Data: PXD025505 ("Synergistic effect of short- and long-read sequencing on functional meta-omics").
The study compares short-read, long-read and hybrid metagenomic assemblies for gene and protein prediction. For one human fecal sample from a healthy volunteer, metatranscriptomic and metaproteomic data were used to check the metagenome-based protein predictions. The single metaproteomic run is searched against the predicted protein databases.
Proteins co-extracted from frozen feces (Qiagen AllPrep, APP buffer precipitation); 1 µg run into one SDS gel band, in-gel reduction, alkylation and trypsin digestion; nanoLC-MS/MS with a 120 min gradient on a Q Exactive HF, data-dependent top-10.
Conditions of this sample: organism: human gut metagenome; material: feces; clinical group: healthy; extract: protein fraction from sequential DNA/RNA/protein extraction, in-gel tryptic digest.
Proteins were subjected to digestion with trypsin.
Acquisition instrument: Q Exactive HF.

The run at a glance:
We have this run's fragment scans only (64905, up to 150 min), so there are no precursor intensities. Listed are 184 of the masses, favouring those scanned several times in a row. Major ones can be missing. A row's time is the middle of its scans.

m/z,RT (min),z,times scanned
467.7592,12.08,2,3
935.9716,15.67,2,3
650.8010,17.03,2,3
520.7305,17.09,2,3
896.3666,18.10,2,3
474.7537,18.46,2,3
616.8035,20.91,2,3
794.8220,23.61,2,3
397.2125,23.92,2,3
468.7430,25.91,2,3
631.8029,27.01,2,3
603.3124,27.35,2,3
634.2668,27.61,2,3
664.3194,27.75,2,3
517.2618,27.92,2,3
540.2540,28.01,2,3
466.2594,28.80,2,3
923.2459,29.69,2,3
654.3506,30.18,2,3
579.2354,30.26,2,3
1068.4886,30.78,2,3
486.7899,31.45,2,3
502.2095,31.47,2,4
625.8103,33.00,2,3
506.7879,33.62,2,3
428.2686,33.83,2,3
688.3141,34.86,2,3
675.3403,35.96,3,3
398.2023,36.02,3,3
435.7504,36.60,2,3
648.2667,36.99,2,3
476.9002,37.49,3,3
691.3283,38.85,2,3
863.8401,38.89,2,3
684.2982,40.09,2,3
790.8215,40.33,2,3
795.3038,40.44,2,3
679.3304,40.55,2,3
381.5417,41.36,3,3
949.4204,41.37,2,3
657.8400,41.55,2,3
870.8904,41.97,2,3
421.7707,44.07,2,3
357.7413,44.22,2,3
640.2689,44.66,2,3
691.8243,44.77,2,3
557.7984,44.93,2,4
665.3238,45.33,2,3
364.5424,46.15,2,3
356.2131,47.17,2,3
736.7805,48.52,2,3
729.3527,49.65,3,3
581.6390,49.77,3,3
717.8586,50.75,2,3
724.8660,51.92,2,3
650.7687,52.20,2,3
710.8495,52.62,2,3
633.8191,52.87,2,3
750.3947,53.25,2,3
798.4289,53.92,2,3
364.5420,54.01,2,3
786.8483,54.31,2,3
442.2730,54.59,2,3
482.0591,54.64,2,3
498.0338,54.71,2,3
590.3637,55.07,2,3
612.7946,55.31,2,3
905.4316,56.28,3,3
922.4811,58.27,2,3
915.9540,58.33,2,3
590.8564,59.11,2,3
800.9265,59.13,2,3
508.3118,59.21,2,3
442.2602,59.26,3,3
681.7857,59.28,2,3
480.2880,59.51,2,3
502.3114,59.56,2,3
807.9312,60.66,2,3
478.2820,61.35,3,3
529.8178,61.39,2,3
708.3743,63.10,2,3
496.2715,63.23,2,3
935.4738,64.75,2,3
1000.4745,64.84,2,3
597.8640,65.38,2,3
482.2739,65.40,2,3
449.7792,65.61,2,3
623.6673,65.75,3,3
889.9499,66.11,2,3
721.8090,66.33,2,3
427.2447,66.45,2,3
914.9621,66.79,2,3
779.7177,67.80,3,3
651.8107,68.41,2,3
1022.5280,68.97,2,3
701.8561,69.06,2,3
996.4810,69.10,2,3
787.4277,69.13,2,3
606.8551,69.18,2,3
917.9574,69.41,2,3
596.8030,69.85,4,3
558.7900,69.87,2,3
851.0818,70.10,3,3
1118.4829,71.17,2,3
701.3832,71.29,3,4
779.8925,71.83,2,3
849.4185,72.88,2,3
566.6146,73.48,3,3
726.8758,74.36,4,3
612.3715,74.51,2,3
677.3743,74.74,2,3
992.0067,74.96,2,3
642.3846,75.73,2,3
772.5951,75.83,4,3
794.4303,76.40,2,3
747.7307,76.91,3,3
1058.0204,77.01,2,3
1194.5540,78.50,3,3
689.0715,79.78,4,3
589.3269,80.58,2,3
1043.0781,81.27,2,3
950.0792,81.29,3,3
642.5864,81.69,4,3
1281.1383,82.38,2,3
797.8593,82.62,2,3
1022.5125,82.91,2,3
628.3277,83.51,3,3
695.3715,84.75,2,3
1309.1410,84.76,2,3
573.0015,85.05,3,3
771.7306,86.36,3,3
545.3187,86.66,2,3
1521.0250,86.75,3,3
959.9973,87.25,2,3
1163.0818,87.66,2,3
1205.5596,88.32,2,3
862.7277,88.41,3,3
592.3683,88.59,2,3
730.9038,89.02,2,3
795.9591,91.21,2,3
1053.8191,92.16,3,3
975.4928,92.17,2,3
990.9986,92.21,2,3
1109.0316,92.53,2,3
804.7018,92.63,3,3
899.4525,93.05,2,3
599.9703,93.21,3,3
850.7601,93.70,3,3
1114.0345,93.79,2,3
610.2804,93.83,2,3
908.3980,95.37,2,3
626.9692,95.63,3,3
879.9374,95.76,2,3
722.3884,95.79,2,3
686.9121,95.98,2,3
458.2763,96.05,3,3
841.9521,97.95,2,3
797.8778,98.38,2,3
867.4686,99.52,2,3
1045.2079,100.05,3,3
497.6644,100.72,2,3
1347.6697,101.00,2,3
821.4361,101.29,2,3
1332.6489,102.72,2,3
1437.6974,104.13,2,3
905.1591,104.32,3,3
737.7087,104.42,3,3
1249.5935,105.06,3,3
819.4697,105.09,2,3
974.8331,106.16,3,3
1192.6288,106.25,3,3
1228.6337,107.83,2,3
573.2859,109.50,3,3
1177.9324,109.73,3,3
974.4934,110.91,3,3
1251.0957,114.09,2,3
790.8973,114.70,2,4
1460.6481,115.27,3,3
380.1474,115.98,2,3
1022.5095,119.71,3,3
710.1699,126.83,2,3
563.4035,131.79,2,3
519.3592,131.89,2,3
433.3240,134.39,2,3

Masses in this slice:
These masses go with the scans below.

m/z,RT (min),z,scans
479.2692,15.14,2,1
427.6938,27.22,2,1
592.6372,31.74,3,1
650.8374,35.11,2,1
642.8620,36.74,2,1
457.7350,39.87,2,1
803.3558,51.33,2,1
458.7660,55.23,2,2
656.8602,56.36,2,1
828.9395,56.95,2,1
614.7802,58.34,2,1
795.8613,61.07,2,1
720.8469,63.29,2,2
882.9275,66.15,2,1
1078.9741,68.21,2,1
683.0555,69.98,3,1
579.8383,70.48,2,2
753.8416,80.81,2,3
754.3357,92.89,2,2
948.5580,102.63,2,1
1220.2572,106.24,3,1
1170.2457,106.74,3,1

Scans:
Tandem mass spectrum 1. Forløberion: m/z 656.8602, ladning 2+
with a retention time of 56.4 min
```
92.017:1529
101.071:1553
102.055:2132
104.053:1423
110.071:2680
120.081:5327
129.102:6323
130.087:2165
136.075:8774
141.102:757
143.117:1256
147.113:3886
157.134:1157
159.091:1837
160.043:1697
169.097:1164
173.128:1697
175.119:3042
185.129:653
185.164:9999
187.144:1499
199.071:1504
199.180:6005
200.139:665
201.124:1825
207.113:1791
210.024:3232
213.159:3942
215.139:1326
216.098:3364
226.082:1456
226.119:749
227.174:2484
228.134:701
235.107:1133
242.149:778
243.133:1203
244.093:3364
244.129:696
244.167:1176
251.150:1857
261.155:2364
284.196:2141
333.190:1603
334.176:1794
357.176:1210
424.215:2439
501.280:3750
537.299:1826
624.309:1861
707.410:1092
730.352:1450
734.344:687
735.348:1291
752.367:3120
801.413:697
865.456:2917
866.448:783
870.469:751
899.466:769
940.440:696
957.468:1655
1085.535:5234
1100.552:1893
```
Peaks accounted for: y1 +K at 147.113; y2 +N at 261.155; y3 +Y at 424.215; y4 +I at 537.299; y6 +GI at 707.410; y7 +Y at 870.469; y9 +ET at 1100.552; b2 +VI at 213.159; y1-H2O at 129.102; y1-NH3 at 130.087; y2-NH3 at 244.129; a2 at 185.164; int. GII at 284.196; int. YGI at 334.176; E immonium at 102.055; Y immonium at 136.075
Possible sequences:
* VIETYGIIYNK | 45%
* VLETYGIIYNK | 45%
* VIETYGLIYNK | 5%
Mass alone cannot separate the I and L versions.

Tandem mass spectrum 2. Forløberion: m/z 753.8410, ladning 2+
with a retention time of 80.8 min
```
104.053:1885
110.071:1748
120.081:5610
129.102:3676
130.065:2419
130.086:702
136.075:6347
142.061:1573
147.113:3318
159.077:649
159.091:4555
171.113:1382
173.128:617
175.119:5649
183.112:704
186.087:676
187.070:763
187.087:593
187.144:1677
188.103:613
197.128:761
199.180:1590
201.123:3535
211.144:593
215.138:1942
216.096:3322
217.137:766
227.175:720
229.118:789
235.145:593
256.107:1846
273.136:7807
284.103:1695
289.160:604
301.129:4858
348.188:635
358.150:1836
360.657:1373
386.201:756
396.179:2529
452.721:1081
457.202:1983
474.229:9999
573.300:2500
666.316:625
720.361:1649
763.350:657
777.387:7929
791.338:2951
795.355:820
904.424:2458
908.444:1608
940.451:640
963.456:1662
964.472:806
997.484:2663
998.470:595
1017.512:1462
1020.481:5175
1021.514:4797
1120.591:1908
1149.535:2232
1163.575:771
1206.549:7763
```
Peaks accounted for: y1 +R at 175.119; y4 +PSD at 474.229; y5 +V at 573.300; y6 +F at 720.361; y7 +G at 777.387; y8 +W at 963.456; y9 +G at 1020.481; y10 +E at 1149.535; y11 +G at 1206.549; b2 +NW at 301.129; b3 +G at 358.150; y4-NH3 at 457.202; b2-NH3 at 284.103; a2 at 273.136; int. GE-CO at 159.077; int. GE at 187.070; int. VP at 197.128; F immonium at 120.081; W immonium at 159.091
Possible sequences:
* NWGEGWGFVPSDR | 99%

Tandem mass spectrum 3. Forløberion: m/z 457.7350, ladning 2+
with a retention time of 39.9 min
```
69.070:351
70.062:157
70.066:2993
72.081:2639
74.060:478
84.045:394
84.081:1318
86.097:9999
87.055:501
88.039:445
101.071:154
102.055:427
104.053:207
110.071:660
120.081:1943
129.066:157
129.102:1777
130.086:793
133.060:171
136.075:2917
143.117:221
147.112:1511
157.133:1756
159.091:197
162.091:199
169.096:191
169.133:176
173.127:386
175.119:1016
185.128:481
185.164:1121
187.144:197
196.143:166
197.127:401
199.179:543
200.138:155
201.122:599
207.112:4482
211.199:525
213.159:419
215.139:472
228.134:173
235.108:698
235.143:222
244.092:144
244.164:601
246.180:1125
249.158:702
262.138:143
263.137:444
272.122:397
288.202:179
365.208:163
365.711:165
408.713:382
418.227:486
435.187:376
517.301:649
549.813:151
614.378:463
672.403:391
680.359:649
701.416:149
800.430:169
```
Peaks accounted for: y1 +K at 147.112; y2 +V at 246.180; y4 +GD at 418.227; y5 +V at 517.301; y6 +Y at 680.359; b2 +SF at 235.108; y1-H2O at 129.102; y1-NH3 at 130.086; a2 at 207.112; int. VGD at 272.122; int. YVGD at 435.187; V immonium at 72.081; K-NH3 immonium at 84.081; D immonium at 88.039; F immonium at 120.081; Y immonium at 136.075
Possible sequences:
* SFYVGDVK | 80%
* anything else | 20%

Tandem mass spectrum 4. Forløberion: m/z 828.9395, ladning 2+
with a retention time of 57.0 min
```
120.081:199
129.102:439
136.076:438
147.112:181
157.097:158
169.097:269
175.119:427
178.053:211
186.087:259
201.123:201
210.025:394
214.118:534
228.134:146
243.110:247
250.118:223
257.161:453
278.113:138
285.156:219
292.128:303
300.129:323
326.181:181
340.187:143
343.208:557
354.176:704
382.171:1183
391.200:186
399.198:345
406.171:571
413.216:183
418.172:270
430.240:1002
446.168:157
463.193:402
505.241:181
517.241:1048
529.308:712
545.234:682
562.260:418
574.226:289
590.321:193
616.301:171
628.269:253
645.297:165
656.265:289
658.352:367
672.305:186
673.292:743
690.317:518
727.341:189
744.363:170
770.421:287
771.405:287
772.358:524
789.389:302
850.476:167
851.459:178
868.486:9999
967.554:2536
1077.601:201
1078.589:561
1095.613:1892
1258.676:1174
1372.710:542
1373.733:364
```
Peaks accounted for: y1 +R at 175.119; y3 +PA at 343.208; y4 +S at 430.240; y5 +V at 529.308; y6 +E at 658.352; y8 +PL at 868.486; y9 +V at 967.554; y10 +Q at 1095.613; y11 +Y at 1258.676; y12 +N at 1372.710; b2 +VG at 157.097; b3 +G at 214.118; b4 +A at 285.156; b5 +N at 399.198; b6 +Y at 562.260; b7 +Q at 690.317; b8 +V at 789.389; y3-NH3 at 326.181; y4-NH3 at 413.216; y8-H2O at 850.476; y8-NH3 at 851.459; y10-H2O at 1077.601; y10-NH3 at 1078.589; b5-NH3 at 382.171; b6-NH3 at 545.234; b7-H2O at 672.305; b7-NH3 at 673.292; b8-NH3 at 772.358; a2 at 129.102; a4 at 257.161; int. PA at 169.097; int. AN at 186.087; int. QV at 228.134; int. GAN at 243.110; int. NY-CO at 250.118; int. NY at 278.113; int. YQ at 292.128; int. GGAN at 300.129; int. PLE at 340.187; int. YQV at 391.200; int. NYQ at 406.171; int. NYQV at 505.241; Y immonium at 136.076
Possible sequences:
* VGGANYQVPLEVSPAR | 99%

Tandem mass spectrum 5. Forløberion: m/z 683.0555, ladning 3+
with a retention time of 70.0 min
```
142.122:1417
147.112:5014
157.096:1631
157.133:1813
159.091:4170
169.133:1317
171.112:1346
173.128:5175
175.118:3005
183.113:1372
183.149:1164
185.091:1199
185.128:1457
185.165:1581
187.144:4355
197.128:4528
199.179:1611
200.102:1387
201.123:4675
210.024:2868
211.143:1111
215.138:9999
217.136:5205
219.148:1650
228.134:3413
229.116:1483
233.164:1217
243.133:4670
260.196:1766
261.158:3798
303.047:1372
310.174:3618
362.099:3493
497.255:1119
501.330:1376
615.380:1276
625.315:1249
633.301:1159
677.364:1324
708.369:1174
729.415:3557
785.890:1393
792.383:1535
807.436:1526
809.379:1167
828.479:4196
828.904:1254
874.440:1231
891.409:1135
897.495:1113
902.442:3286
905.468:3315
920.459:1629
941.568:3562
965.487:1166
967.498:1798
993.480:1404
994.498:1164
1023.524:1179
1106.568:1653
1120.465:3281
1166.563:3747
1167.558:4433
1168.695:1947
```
Peaks accounted for: y1 +K at 147.112; y2 +I at 260.196; y3 2+ +I at 187.144; y5 +AG at 501.330; y6 +N at 615.380; y7 +N at 729.415; y8 +V at 828.479; y9 +L at 941.568; y11 +NI at 1168.695; b2 +IT at 215.138; b9 at 993.480; b9 2+ at 497.255; b10 +I at 1106.568; b2-H2O at 197.128; b13-NH3 2+ at 708.369; precursor-NH3 3+ at 677.364
Possible sequences:
* ITEEVGHINILVNNAGIIK | 99%

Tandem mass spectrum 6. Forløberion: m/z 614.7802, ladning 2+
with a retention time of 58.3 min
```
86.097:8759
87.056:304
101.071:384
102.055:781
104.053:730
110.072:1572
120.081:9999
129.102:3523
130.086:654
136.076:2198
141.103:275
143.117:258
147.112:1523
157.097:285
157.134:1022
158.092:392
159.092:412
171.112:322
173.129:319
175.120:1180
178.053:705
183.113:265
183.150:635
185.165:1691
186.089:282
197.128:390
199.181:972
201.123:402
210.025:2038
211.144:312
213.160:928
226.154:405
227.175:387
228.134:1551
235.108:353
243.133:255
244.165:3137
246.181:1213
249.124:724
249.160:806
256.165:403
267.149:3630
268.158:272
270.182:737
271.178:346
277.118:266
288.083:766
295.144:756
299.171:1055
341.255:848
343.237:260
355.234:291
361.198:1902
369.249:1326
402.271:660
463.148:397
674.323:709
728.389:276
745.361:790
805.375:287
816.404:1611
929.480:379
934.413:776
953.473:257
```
Peaks accounted for: y1 +K at 147.112; y2 +P at 244.165; y3 +V at 343.237; y7 at 805.375; y8 +E at 934.413; b2 +FF at 295.144; y1-H2O at 129.102; y1-NH3 at 130.086; y2-H2O at 226.154; a2 at 267.149; int. ESMD at 463.148; E immonium at 102.055; M immonium at 104.053; F immonium at 120.081
Possible sequences:
* FFESMDEVPK | 65%
* anything else | 35%

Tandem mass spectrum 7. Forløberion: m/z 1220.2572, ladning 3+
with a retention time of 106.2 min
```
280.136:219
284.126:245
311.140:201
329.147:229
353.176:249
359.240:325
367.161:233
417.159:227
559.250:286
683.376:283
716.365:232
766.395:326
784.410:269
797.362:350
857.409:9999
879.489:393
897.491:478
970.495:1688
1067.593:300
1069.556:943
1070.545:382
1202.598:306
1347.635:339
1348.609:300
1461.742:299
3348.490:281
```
Peaks accounted for: y3 +AIR at 359.240; y8 at 857.409; y9 +I at 970.495; y10 +V at 1069.556; y12 +DY at 1347.635; b3 +EAQ at 329.147; b7 at 683.376; b8 +T at 784.410; b9 +L at 897.491; b11 +IG at 1067.593; b3-H2O at 311.140; b8-H2O at 766.395; b9-H2O at 879.489
Possible sequences:
* EAQALGITLIGIADTNC[Carbamidomethyl]DPDELDYVIPGNDDAIR with an M+1 precursor | 70%
* EAQALGITLIGIADTN[Deamidated]C[Carbamidomethyl]DPDELDYVIPGNDDAIR | 20%
Either deamidation, or the instrument picked a heavier isotope.

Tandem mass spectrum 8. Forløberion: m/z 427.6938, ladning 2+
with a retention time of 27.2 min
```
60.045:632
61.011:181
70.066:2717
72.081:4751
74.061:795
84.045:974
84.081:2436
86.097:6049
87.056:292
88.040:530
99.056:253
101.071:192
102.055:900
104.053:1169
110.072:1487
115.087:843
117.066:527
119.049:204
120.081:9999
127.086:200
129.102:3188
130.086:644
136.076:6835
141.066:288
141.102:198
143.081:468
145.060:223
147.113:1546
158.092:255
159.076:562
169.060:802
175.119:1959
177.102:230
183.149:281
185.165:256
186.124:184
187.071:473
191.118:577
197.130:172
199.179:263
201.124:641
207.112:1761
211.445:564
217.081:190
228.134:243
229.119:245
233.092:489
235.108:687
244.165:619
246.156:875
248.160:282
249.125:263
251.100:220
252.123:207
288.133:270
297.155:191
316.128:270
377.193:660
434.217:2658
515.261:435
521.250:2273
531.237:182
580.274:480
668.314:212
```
Peaks accounted for: y1 +R at 175.119; y2 +A at 246.156; y3 +M at 377.193; y4 +G at 434.217; y5 +S at 521.250; y6 +F at 668.314; b2 +EG at 187.071; y1-NH3 at 158.092; y5-H2O 2+ at 252.123; b2-H2O at 169.060; b3-H2O at 316.128; a1 at 102.055; a2 at 159.076; S immonium at 60.045; E-H2O immonium at 84.045; M immonium at 104.053; F immonium at 120.081
Possible sequences:
* EGFSGMAR | 99%

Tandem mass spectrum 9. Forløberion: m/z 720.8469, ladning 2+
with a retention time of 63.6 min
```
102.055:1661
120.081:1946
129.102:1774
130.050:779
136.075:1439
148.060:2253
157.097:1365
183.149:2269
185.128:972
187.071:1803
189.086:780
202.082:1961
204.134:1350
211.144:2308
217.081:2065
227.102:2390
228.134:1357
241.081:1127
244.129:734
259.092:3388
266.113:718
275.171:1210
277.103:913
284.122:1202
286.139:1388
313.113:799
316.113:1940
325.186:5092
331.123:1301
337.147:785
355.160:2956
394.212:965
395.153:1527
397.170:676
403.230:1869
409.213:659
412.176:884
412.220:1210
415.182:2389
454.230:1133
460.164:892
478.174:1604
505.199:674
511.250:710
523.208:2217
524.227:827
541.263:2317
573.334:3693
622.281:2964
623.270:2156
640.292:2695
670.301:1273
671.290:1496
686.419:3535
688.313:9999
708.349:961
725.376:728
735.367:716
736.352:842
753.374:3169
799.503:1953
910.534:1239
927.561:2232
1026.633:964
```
Peaks accounted for: y1 +E at 148.060; y2 +E at 277.103; y4 +NS at 478.174; y6 +PI at 688.313; b2 +EG at 187.071; b3 +P at 284.122; b6 +EQV at 640.292; b7 +I at 753.374; y1-H2O at 130.050; y2-H2O at 259.092; y4-H2O at 460.164; y6-H2O at 670.301; y6-NH3 at 671.290; b3-H2O at 266.113; b4-H2O at 395.153; b5-H2O at 523.208; b6-H2O at 622.281; b6-NH3 at 623.270; b7-H2O at 735.367; b7-NH3 at 736.352; a1 at 102.055; a7 at 725.376; int. NSE-H2O at 313.113; int. PIN at 325.186; int. NSE at 331.123; int. PEQ-H2O at 337.147; int. PEQ at 355.160; int. PINS at 412.220; int. PEQV at 454.230; int. PINSE at 541.263
Possible sequences:
* EGPEQVIPINSEE | 99%

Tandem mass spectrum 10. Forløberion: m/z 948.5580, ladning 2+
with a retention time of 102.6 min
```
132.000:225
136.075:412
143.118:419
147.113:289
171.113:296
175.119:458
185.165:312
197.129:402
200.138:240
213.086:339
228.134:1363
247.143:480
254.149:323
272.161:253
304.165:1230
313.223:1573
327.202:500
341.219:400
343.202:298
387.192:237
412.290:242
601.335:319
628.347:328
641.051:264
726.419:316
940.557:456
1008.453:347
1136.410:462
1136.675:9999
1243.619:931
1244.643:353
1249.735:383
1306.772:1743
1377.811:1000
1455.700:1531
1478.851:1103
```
Peaks accounted for: y1 +R at 175.119; y7 at 726.419; y9 +TL at 940.557; y11 +PV at 1136.675; y13 +GL at 1306.772; y14 +A at 1377.811; y15 +T at 1478.851; b2 +VF at 247.143; b3 +G at 304.165; b7-H2O at 628.347; int. GL-CO at 143.118; int. GL at 171.113; int. PV at 197.129; int. VGP at 254.149; int. GLT at 272.161; int. GLVG at 327.202
Possible sequences:
* VFGLTAGLPVTLQGLVGPR with an M+1 precursor | 99%

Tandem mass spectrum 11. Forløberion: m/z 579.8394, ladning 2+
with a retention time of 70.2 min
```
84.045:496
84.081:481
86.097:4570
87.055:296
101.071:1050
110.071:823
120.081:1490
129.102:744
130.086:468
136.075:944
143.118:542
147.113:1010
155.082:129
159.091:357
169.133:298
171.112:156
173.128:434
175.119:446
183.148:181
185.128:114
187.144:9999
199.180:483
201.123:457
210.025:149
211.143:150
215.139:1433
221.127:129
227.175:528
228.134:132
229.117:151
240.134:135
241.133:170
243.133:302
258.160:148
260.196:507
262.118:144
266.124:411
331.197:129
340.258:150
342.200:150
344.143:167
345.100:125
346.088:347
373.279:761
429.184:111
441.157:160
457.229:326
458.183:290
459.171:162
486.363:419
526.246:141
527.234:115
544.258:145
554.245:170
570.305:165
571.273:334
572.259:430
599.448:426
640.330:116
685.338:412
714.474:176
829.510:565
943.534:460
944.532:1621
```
Peaks accounted for: y1 +K at 147.113; y2 +L at 260.196; y3 +I at 373.279; y6 +VLE at 714.474; b2 +TV at 201.123; b5 +EDV at 544.258; y1-H2O at 129.102; y1-NH3 at 130.086; b5-H2O at 526.246; a2 at 173.128; int. VLE at 342.200; int. VED at 344.143; int. EDVL at 457.229; E-H2O immonium at 84.045; K-NH3 immonium at 84.081; L/I immonium at 86.097
Possible sequences:
* TVEDVLEILK | 90%
* TLDNDILLIK with an M+1 precursor | 5%
Different peptides fit this precursor.

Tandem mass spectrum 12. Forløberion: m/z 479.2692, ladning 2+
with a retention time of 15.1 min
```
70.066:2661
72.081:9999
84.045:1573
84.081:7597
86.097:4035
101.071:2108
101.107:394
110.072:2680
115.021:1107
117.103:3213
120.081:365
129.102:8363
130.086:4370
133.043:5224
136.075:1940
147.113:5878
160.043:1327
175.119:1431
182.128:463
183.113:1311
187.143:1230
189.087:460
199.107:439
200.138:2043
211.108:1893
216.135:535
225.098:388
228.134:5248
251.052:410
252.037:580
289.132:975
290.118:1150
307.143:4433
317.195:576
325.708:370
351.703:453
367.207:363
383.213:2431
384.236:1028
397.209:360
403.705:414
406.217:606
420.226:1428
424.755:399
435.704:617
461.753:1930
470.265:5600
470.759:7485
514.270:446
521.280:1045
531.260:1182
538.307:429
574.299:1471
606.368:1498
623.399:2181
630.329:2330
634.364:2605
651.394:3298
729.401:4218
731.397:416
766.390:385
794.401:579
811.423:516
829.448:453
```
Peaks accounted for: y1 +K at 147.113; y2 +C[Carbamidomethyl] at 307.143; y3 +L at 420.226; y5 +PG at 574.299; b2 +QV at 228.134; b3 +R at 384.236; b5 +PG at 538.307; b6 +L at 651.394; b7 +C[Carbamidomethyl] at 811.423; b7 2+ at 406.217; y1-H2O at 129.102; y1-NH3 at 130.086; y2-H2O at 289.132; y2-NH3 at 290.118; b2-NH3 at 211.108; b3-NH3 at 367.207; b5-NH3 at 521.280; b6-NH3 at 634.364; b6-H2O 2+ at 317.195; b7-NH3 at 794.401; b7-H2O 2+ at 397.209; a1 at 101.071; a2 at 200.138; a6 at 623.399; precursor-H2O 2+ at 470.265; precursor-NH3 2+ at 470.759; P immonium at 70.066; V immonium at 72.081; Q-NH3 immonium at 84.045; K-NH3 immonium at 84.081; L/I immonium at 86.097; K immonium at 101.107; C(cam) immonium at 133.043
Possible sequences:
* QVRPGLC[Carbamidomethyl]K | 99%

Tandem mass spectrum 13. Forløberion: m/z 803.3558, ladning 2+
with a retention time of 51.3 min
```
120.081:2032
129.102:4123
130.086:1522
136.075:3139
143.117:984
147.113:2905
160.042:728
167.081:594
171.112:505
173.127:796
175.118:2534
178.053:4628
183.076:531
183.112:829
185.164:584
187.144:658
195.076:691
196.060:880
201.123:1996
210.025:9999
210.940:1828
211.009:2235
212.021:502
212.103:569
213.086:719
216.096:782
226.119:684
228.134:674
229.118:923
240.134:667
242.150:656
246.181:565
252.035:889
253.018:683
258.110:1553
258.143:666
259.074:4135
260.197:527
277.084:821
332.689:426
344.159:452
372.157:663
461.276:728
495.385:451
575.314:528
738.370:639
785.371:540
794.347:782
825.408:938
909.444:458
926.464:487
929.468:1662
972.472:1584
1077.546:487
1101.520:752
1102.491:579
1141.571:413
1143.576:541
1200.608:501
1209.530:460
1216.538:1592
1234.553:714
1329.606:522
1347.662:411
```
Peaks accounted for: y1 +K at 147.113; y2 +V at 246.181; y4 +SQ at 461.276; y5 +N at 575.314; y6 +Y at 738.370; y7 +S at 825.408; y8 +F at 972.472; y9 +E at 1101.520; y10 +D at 1216.538; b2 +EM[Oxidation] at 277.084; y1-H2O at 129.102; y1-NH3 at 130.086; b2-CH4SO at 213.086; b2-H2O at 259.074; b3-H2O at 372.157; precursor-H2O 2+ at 794.347; F immonium at 120.081; Y immonium at 136.075
Possible sequences:
* EM[Oxidation]LDEFSYNSQVK | 99%

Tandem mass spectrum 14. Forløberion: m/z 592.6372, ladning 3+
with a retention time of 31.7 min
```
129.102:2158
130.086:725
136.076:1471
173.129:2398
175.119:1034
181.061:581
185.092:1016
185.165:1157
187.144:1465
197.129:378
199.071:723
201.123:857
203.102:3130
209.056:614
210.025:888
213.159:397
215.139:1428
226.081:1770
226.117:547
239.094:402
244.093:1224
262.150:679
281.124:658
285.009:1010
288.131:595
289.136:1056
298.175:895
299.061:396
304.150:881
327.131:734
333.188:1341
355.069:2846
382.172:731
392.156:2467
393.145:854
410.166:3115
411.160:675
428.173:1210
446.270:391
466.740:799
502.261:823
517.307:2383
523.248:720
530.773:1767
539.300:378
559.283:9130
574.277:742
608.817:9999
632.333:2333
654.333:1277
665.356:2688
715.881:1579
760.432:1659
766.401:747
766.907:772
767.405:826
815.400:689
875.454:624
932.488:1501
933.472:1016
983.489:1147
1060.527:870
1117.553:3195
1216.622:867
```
Peaks accounted for: no assignments
Possible sequences: not identified

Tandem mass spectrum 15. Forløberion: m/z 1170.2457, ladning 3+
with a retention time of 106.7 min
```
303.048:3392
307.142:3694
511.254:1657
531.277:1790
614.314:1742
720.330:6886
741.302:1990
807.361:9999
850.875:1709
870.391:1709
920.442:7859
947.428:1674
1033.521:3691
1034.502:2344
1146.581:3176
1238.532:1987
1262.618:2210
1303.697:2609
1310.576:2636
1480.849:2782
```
Peaks accounted for: y2 +C[Carbamidomethyl]K at 307.142; y6 at 720.330; y7 +S at 807.361; y8 +L at 920.442; y9 +I at 1033.521; b12-H2O at 1262.618
Possible sequences:
* GTANAIYQNISFIDSYDPEYVIILSGDQIC[Carbamidomethyl]K with an M+1 precursor | 55%
* anything else | 45%

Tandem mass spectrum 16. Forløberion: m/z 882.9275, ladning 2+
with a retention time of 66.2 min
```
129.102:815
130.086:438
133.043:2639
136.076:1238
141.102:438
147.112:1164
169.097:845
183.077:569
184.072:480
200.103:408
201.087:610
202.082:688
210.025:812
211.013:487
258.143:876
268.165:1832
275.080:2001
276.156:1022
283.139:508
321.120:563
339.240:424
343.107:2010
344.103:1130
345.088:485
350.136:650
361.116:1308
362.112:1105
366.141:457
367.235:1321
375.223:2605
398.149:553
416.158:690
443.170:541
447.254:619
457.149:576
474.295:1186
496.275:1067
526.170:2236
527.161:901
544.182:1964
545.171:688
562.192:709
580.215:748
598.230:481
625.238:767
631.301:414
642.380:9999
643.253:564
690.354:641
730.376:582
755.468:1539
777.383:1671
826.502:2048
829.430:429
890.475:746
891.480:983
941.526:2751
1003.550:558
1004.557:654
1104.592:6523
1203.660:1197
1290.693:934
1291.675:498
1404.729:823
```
Peaks accounted for: y1 +K at 147.112; y2 +E at 276.156; y3 +V at 375.223; y4 +V at 474.295; y6 +PA at 642.380; y7 +L at 755.468; y8 +A at 826.502; y9 +D at 941.526; y10 +Y at 1104.592; y11 +V at 1203.660; y12 +S at 1290.693; y13 +N at 1404.729; b2 +EA at 201.087; b3 +C[Carbamidomethyl] at 361.116; b5 +NS at 562.192; y1-H2O at 129.102; y1-NH3 at 130.086; y2-H2O at 258.143; b2-H2O at 183.077; b3-H2O at 343.107; b4-H2O at 457.149; b5-H2O at 544.182; b5-NH3 at 545.171; b6-H2O at 643.253; int. PA-CO at 141.102; int. PA at 169.097; int. NS-H2O at 184.072; int. NS at 202.082; int. PAV at 268.165; int. C[Carbamidomethyl]N at 275.080; int. C[Carbamidomethyl]NS-H2O at 344.103; int. YDA at 350.136; int. C[Carbamidomethyl]NS at 362.112; int. PAVV at 367.235; int. PAVVE at 496.275; C(cam) immonium at 133.043; Y immonium at 136.076
Possible sequences:
* EAC[Carbamidomethyl]NSVYDALPAVVEK | 99%

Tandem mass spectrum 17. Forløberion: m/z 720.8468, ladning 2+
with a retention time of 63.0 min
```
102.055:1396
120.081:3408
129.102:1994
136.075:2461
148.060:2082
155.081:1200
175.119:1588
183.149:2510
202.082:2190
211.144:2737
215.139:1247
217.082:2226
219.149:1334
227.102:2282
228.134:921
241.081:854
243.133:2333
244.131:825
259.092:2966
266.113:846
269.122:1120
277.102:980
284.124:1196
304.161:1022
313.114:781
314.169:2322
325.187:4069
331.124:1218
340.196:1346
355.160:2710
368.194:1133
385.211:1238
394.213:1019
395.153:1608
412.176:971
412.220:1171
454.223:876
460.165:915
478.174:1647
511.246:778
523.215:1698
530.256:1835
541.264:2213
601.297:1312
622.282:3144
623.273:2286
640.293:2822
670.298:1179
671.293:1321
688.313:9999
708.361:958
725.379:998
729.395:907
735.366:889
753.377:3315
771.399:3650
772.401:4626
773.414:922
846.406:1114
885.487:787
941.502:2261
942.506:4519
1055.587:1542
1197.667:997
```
Same precursor as scan 9. The peaks in common include that scan's b3, b6, b7, y1, y2, y4 and y6.
Peaks accounted for: y1 +E at 148.060; y2 +E at 277.102; y4 +NS at 478.174; y6 +PI at 688.313; b3 +EGP at 284.124; b6 +EQV at 640.293; b7 +I at 753.377; y2-H2O at 259.092; y4-H2O at 460.165; y6-H2O at 670.298; y6-NH3 at 671.293; b3-H2O at 266.113; b4-H2O at 395.153; b5-H2O at 523.215; b6-H2O at 622.282; b7-H2O at 735.366; a1 at 102.055; a7 at 725.379; int. NSE-H2O at 313.114; int. PIN at 325.187; int. NSE at 331.124; int. PEQ at 355.160; int. PINS at 412.220; int. PINSE at 541.264
Possible sequences:
* EGPEQVIPINSEE | 99%

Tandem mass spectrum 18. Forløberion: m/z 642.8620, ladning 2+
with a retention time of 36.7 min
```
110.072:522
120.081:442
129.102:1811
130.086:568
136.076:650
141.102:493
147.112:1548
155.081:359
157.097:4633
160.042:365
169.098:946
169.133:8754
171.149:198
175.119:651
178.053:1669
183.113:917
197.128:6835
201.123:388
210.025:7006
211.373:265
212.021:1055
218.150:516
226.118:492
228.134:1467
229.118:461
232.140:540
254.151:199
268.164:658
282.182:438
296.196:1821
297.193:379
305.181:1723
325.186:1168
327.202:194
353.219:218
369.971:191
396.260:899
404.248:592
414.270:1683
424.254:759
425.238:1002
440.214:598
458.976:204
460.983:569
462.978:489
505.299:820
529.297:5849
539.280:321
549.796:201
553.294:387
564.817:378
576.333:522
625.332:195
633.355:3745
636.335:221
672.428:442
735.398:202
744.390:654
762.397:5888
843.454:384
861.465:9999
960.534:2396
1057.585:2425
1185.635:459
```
Peaks accounted for: y1 +K at 147.112; y2 +A at 218.150; y3 +S at 305.181; y4 +V at 404.248; y5 +T at 505.299; y6 +A at 576.333; y7 +G at 633.355; y8 +E at 762.397; y9 +V at 861.465; y10 +V at 960.534; y11 +P at 1057.585; y11 2+ at 529.297; y12 2+ +A at 564.817; y13 +G at 1185.635; b2 +VG at 157.097; b3 +A at 228.134; b4 +P at 325.186; b5 +V at 424.254; y1-NH3 at 130.086; y2-NH3 at 201.123; y8-H2O at 744.390; y9-H2O at 843.454; a2 at 129.102; a4 at 297.193; a5 at 396.260; int. AP-CO at 141.102; int. AP at 169.098; int. PV-CO at 169.133; int. PV at 197.128; int. GAP at 226.118; int. VE at 229.118; int. APV at 268.164; int. PVV at 296.196; int. PVVE at 425.238; int. PVVEGA at 553.294
Possible sequences:
* VGAPVVEGATVSAK | 99%

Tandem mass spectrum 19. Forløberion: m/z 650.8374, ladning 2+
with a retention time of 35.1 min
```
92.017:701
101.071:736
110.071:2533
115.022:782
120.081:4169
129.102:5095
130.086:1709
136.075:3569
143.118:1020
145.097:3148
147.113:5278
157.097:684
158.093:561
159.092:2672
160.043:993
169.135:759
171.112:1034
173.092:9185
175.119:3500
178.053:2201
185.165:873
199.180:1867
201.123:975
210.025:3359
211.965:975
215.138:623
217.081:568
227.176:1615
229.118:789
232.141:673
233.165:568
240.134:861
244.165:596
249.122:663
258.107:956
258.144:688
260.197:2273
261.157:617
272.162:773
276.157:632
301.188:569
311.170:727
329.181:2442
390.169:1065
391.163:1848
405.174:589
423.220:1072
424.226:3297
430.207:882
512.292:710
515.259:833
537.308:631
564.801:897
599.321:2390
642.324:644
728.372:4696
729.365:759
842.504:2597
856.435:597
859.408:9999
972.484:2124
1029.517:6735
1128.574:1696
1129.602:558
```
Peaks accounted for: y1 +R at 175.119; y4 +SHI at 512.292; y5 +S at 599.321; y6 +E at 728.372; y7 +M at 859.408; y7 2+ at 430.207; y8 +I at 972.484; y9 +G at 1029.517; y9 2+ at 515.259; y10 +V at 1128.574; y10 2+ at 564.801; b2 +TA at 173.092; b3 +V at 272.162; b4 +G at 329.181; y1-NH3 at 158.093; b4-H2O at 311.170; a2 at 145.097; a3 at 244.165; a4 at 301.188; precursor-NH3 2+ at 642.324; int. VG-CO at 129.102; int. AV-CO at 143.118; int. VG at 157.097; int. AV at 171.112; int. ES at 217.081; H immonium at 110.071
Possible sequences:
* TAVGIMESSHIR | 99%

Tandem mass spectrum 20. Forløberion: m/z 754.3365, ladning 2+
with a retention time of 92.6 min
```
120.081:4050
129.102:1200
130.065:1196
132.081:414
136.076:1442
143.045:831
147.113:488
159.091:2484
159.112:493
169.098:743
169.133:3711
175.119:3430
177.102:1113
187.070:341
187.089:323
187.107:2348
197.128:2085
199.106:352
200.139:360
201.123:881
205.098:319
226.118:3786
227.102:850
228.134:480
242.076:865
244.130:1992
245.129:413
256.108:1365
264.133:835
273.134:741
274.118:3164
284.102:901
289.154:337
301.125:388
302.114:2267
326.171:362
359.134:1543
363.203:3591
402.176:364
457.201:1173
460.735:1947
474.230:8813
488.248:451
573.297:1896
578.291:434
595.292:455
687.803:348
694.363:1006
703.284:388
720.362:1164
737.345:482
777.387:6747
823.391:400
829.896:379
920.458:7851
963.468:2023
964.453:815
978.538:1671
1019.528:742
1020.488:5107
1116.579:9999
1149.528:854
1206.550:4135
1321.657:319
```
Against scan 2, the neutral mass is about 0.99 Da heavier. Shared peaks include scan 2's y4, y5, y6, y7, y8, y9, y10 and y11. Shifted by that mass: scan 2's b2 to 302.114, b3 to 359.134.
Peaks accounted for: y1 +R at 175.119; y4 +PSD at 474.230; y5 +V at 573.297; y6 +F at 720.362; y7 +G at 777.387; y8 +W at 963.468; y9 +G at 1020.488; y10 +E at 1149.528; y11 +G at 1206.550; b2 +N[Deamidated]W at 302.114; b3 +G at 359.134; y4-NH3 at 457.201; b2-H2O at 284.102; a2 at 274.118; int. VP-CO at 169.133; int. GF-CO at 177.102; int. GE at 187.070; int. VP at 197.128; int. GF at 205.098; F immonium at 120.081; W immonium at 159.091
Possible sequences:
* N[Deamidated]WGEGWGFVPSDR | 98%

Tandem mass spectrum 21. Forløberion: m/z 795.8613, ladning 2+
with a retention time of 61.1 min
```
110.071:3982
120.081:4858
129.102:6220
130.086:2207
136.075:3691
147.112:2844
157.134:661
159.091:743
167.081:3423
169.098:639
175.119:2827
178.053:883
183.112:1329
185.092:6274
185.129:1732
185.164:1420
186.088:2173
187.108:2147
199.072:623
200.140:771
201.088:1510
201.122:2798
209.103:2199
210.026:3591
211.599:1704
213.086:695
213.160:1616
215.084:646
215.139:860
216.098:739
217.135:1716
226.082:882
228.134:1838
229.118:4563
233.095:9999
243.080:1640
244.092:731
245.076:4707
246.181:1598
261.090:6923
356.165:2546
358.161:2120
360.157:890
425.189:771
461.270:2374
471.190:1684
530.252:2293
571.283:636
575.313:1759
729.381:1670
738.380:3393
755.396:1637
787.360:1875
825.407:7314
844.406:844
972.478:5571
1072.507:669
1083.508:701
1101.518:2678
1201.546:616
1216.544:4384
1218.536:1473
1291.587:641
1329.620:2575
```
Peaks accounted for: y1 +K at 147.112; y2 +V at 246.181; y4 +SQ at 461.270; y5 +N at 575.313; y6 +Y at 738.380; y7 +S at 825.407; y8 +F at 972.478; y9 +E at 1101.518; y10 +D at 1216.544; y11 +L at 1329.620; b2 +EM at 261.090; y1-H2O at 129.102; y1-NH3 at 130.086; y9-H2O at 1083.508; b2-H2O at 243.080; b3-H2O at 356.165; b4-H2O at 471.190; a2 at 233.095; int. QV-CO at 200.140; int. LD-CO at 201.122; int. SQ at 216.098; int. QV at 228.134; int. LD at 229.118; int. DE at 245.076; int. LDE at 358.161; int. MLD at 360.157; F immonium at 120.081; Y immonium at 136.075
Possible sequences:
* EMLDEFSYNSQVK with an M+1 precursor | 99%

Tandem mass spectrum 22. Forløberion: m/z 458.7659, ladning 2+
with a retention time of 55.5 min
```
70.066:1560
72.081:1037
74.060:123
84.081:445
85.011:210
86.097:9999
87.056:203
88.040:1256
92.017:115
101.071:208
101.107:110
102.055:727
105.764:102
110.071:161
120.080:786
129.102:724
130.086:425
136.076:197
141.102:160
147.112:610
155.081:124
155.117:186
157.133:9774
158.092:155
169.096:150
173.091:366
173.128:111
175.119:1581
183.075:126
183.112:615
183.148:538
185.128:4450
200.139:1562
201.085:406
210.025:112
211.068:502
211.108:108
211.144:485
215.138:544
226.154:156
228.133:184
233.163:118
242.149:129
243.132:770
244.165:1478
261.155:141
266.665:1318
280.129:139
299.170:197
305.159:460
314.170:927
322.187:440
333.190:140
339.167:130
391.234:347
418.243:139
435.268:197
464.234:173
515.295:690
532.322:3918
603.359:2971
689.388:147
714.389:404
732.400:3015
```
Peaks accounted for: y1 +R at 175.119; y2 +F at 322.187; y3 +L at 435.268; y4 +P at 532.322; y4 2+ at 266.665; y5 +A at 603.359; y6 +E at 732.400; b2 +AL at 185.128; b3 +E at 314.170; y1-NH3 at 158.092; y2-NH3 at 305.159; y3-NH3 at 418.243; y4-NH3 at 515.295; y6-H2O at 714.389; a2 at 157.133; int. AP-CO at 141.102; int. AP at 169.096; int. EA-CO at 173.091; int. EA-H2O at 183.075; int. PL-CO at 183.148; int. EA at 201.085; int. PL at 211.144; int. LE-CO at 215.138; int. LE at 243.132; P immonium at 70.066; L/I immonium at 86.097; E immonium at 102.055; F immonium at 120.080
Possible sequences:
* ALEAPLFR | 99%

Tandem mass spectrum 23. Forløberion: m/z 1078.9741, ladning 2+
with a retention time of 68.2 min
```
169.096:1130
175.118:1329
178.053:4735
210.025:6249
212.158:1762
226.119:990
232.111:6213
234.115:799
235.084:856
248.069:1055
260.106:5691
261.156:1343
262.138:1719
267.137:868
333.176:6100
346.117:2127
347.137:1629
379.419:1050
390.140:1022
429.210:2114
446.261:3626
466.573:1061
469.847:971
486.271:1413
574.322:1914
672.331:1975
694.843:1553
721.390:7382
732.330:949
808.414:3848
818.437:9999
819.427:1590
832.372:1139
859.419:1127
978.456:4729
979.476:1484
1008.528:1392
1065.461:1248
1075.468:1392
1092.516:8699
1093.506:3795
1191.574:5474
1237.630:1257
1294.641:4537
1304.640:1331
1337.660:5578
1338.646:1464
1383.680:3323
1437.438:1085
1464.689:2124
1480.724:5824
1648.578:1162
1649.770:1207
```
Peaks accounted for: y2 +DK at 262.138; y3 +A at 333.176; y4 +I at 446.261; y6 +GA at 574.322; y7 +F at 721.390; y8 +P at 818.437; y9 +C[Carbamidomethyl] at 978.456; y10 +N at 1092.516; y11 +V at 1191.574; y13 +C[Carbamidomethyl]L at 1464.689; y15 +GQ at 1649.770; b2 +C[Carbamidomethyl]V at 260.106; b3 +S at 347.137; y10-NH3 at 1075.468; a2 at 232.111; int. SC[Carbamidomethyl] at 248.069; int. C[Carbamidomethyl]GQ at 346.117; int. PFGAI at 486.271
Possible sequences:
* C[Carbamidomethyl]VSC[Carbamidomethyl]GQC[Carbamidomethyl]LVNC[Carbamidomethyl]PFGAIADK with an M+1 precursor | 99%

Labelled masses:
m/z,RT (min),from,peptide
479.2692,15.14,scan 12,QVRPGLC[Carbamidomethyl]K
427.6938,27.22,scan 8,EGFSGMAR
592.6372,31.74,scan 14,not assigned
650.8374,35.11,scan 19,TAVGIMESSHIR
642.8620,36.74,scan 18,VGAPVVEGATVSAK
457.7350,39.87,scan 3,SFYVGDVK (uncertain)
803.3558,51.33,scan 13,EM[Oxidation]LDEFSYNSQVK
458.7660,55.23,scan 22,ALEAPLFR
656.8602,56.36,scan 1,VIETYGIIYNK (I or L uncertain)
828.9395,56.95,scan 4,VGGANYQVPLEVSPAR
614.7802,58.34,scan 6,FFESMDEVPK (uncertain)
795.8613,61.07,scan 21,EMLDEFSYNSQVK with an M+1 precursor
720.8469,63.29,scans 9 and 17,EGPEQVIPINSEE
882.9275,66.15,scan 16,EAC[Carbamidomethyl]NSVYDALPAVVEK
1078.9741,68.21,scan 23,C[Carbamidomethyl]VSC[Carbamidomethyl]GQC[Carbamidomethyl]LVNC[Carbamidomethyl]PFGAIADK with an M+1 precursor
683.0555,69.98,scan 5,ITEEVGHINILVNNAGIIK
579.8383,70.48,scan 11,TVEDVLEILK
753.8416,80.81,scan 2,NWGEGWGFVPSDR
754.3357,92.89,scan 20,N[Deamidated]WGEGWGFVPSDR
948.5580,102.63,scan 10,VFGLTAGLPVTLQGLVGPR with an M+1 precursor
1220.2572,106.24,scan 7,EAQALGITLIGIADTNC[Carbamidomethyl]DPDELDYVIPGNDDAIR with an M+1 precursor (uncertain)
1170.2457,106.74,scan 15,GTANAIYQNISFIDSYDPEYVIILSGDQIC[Carbamidomethyl]K with an M+1 precursor (uncertain)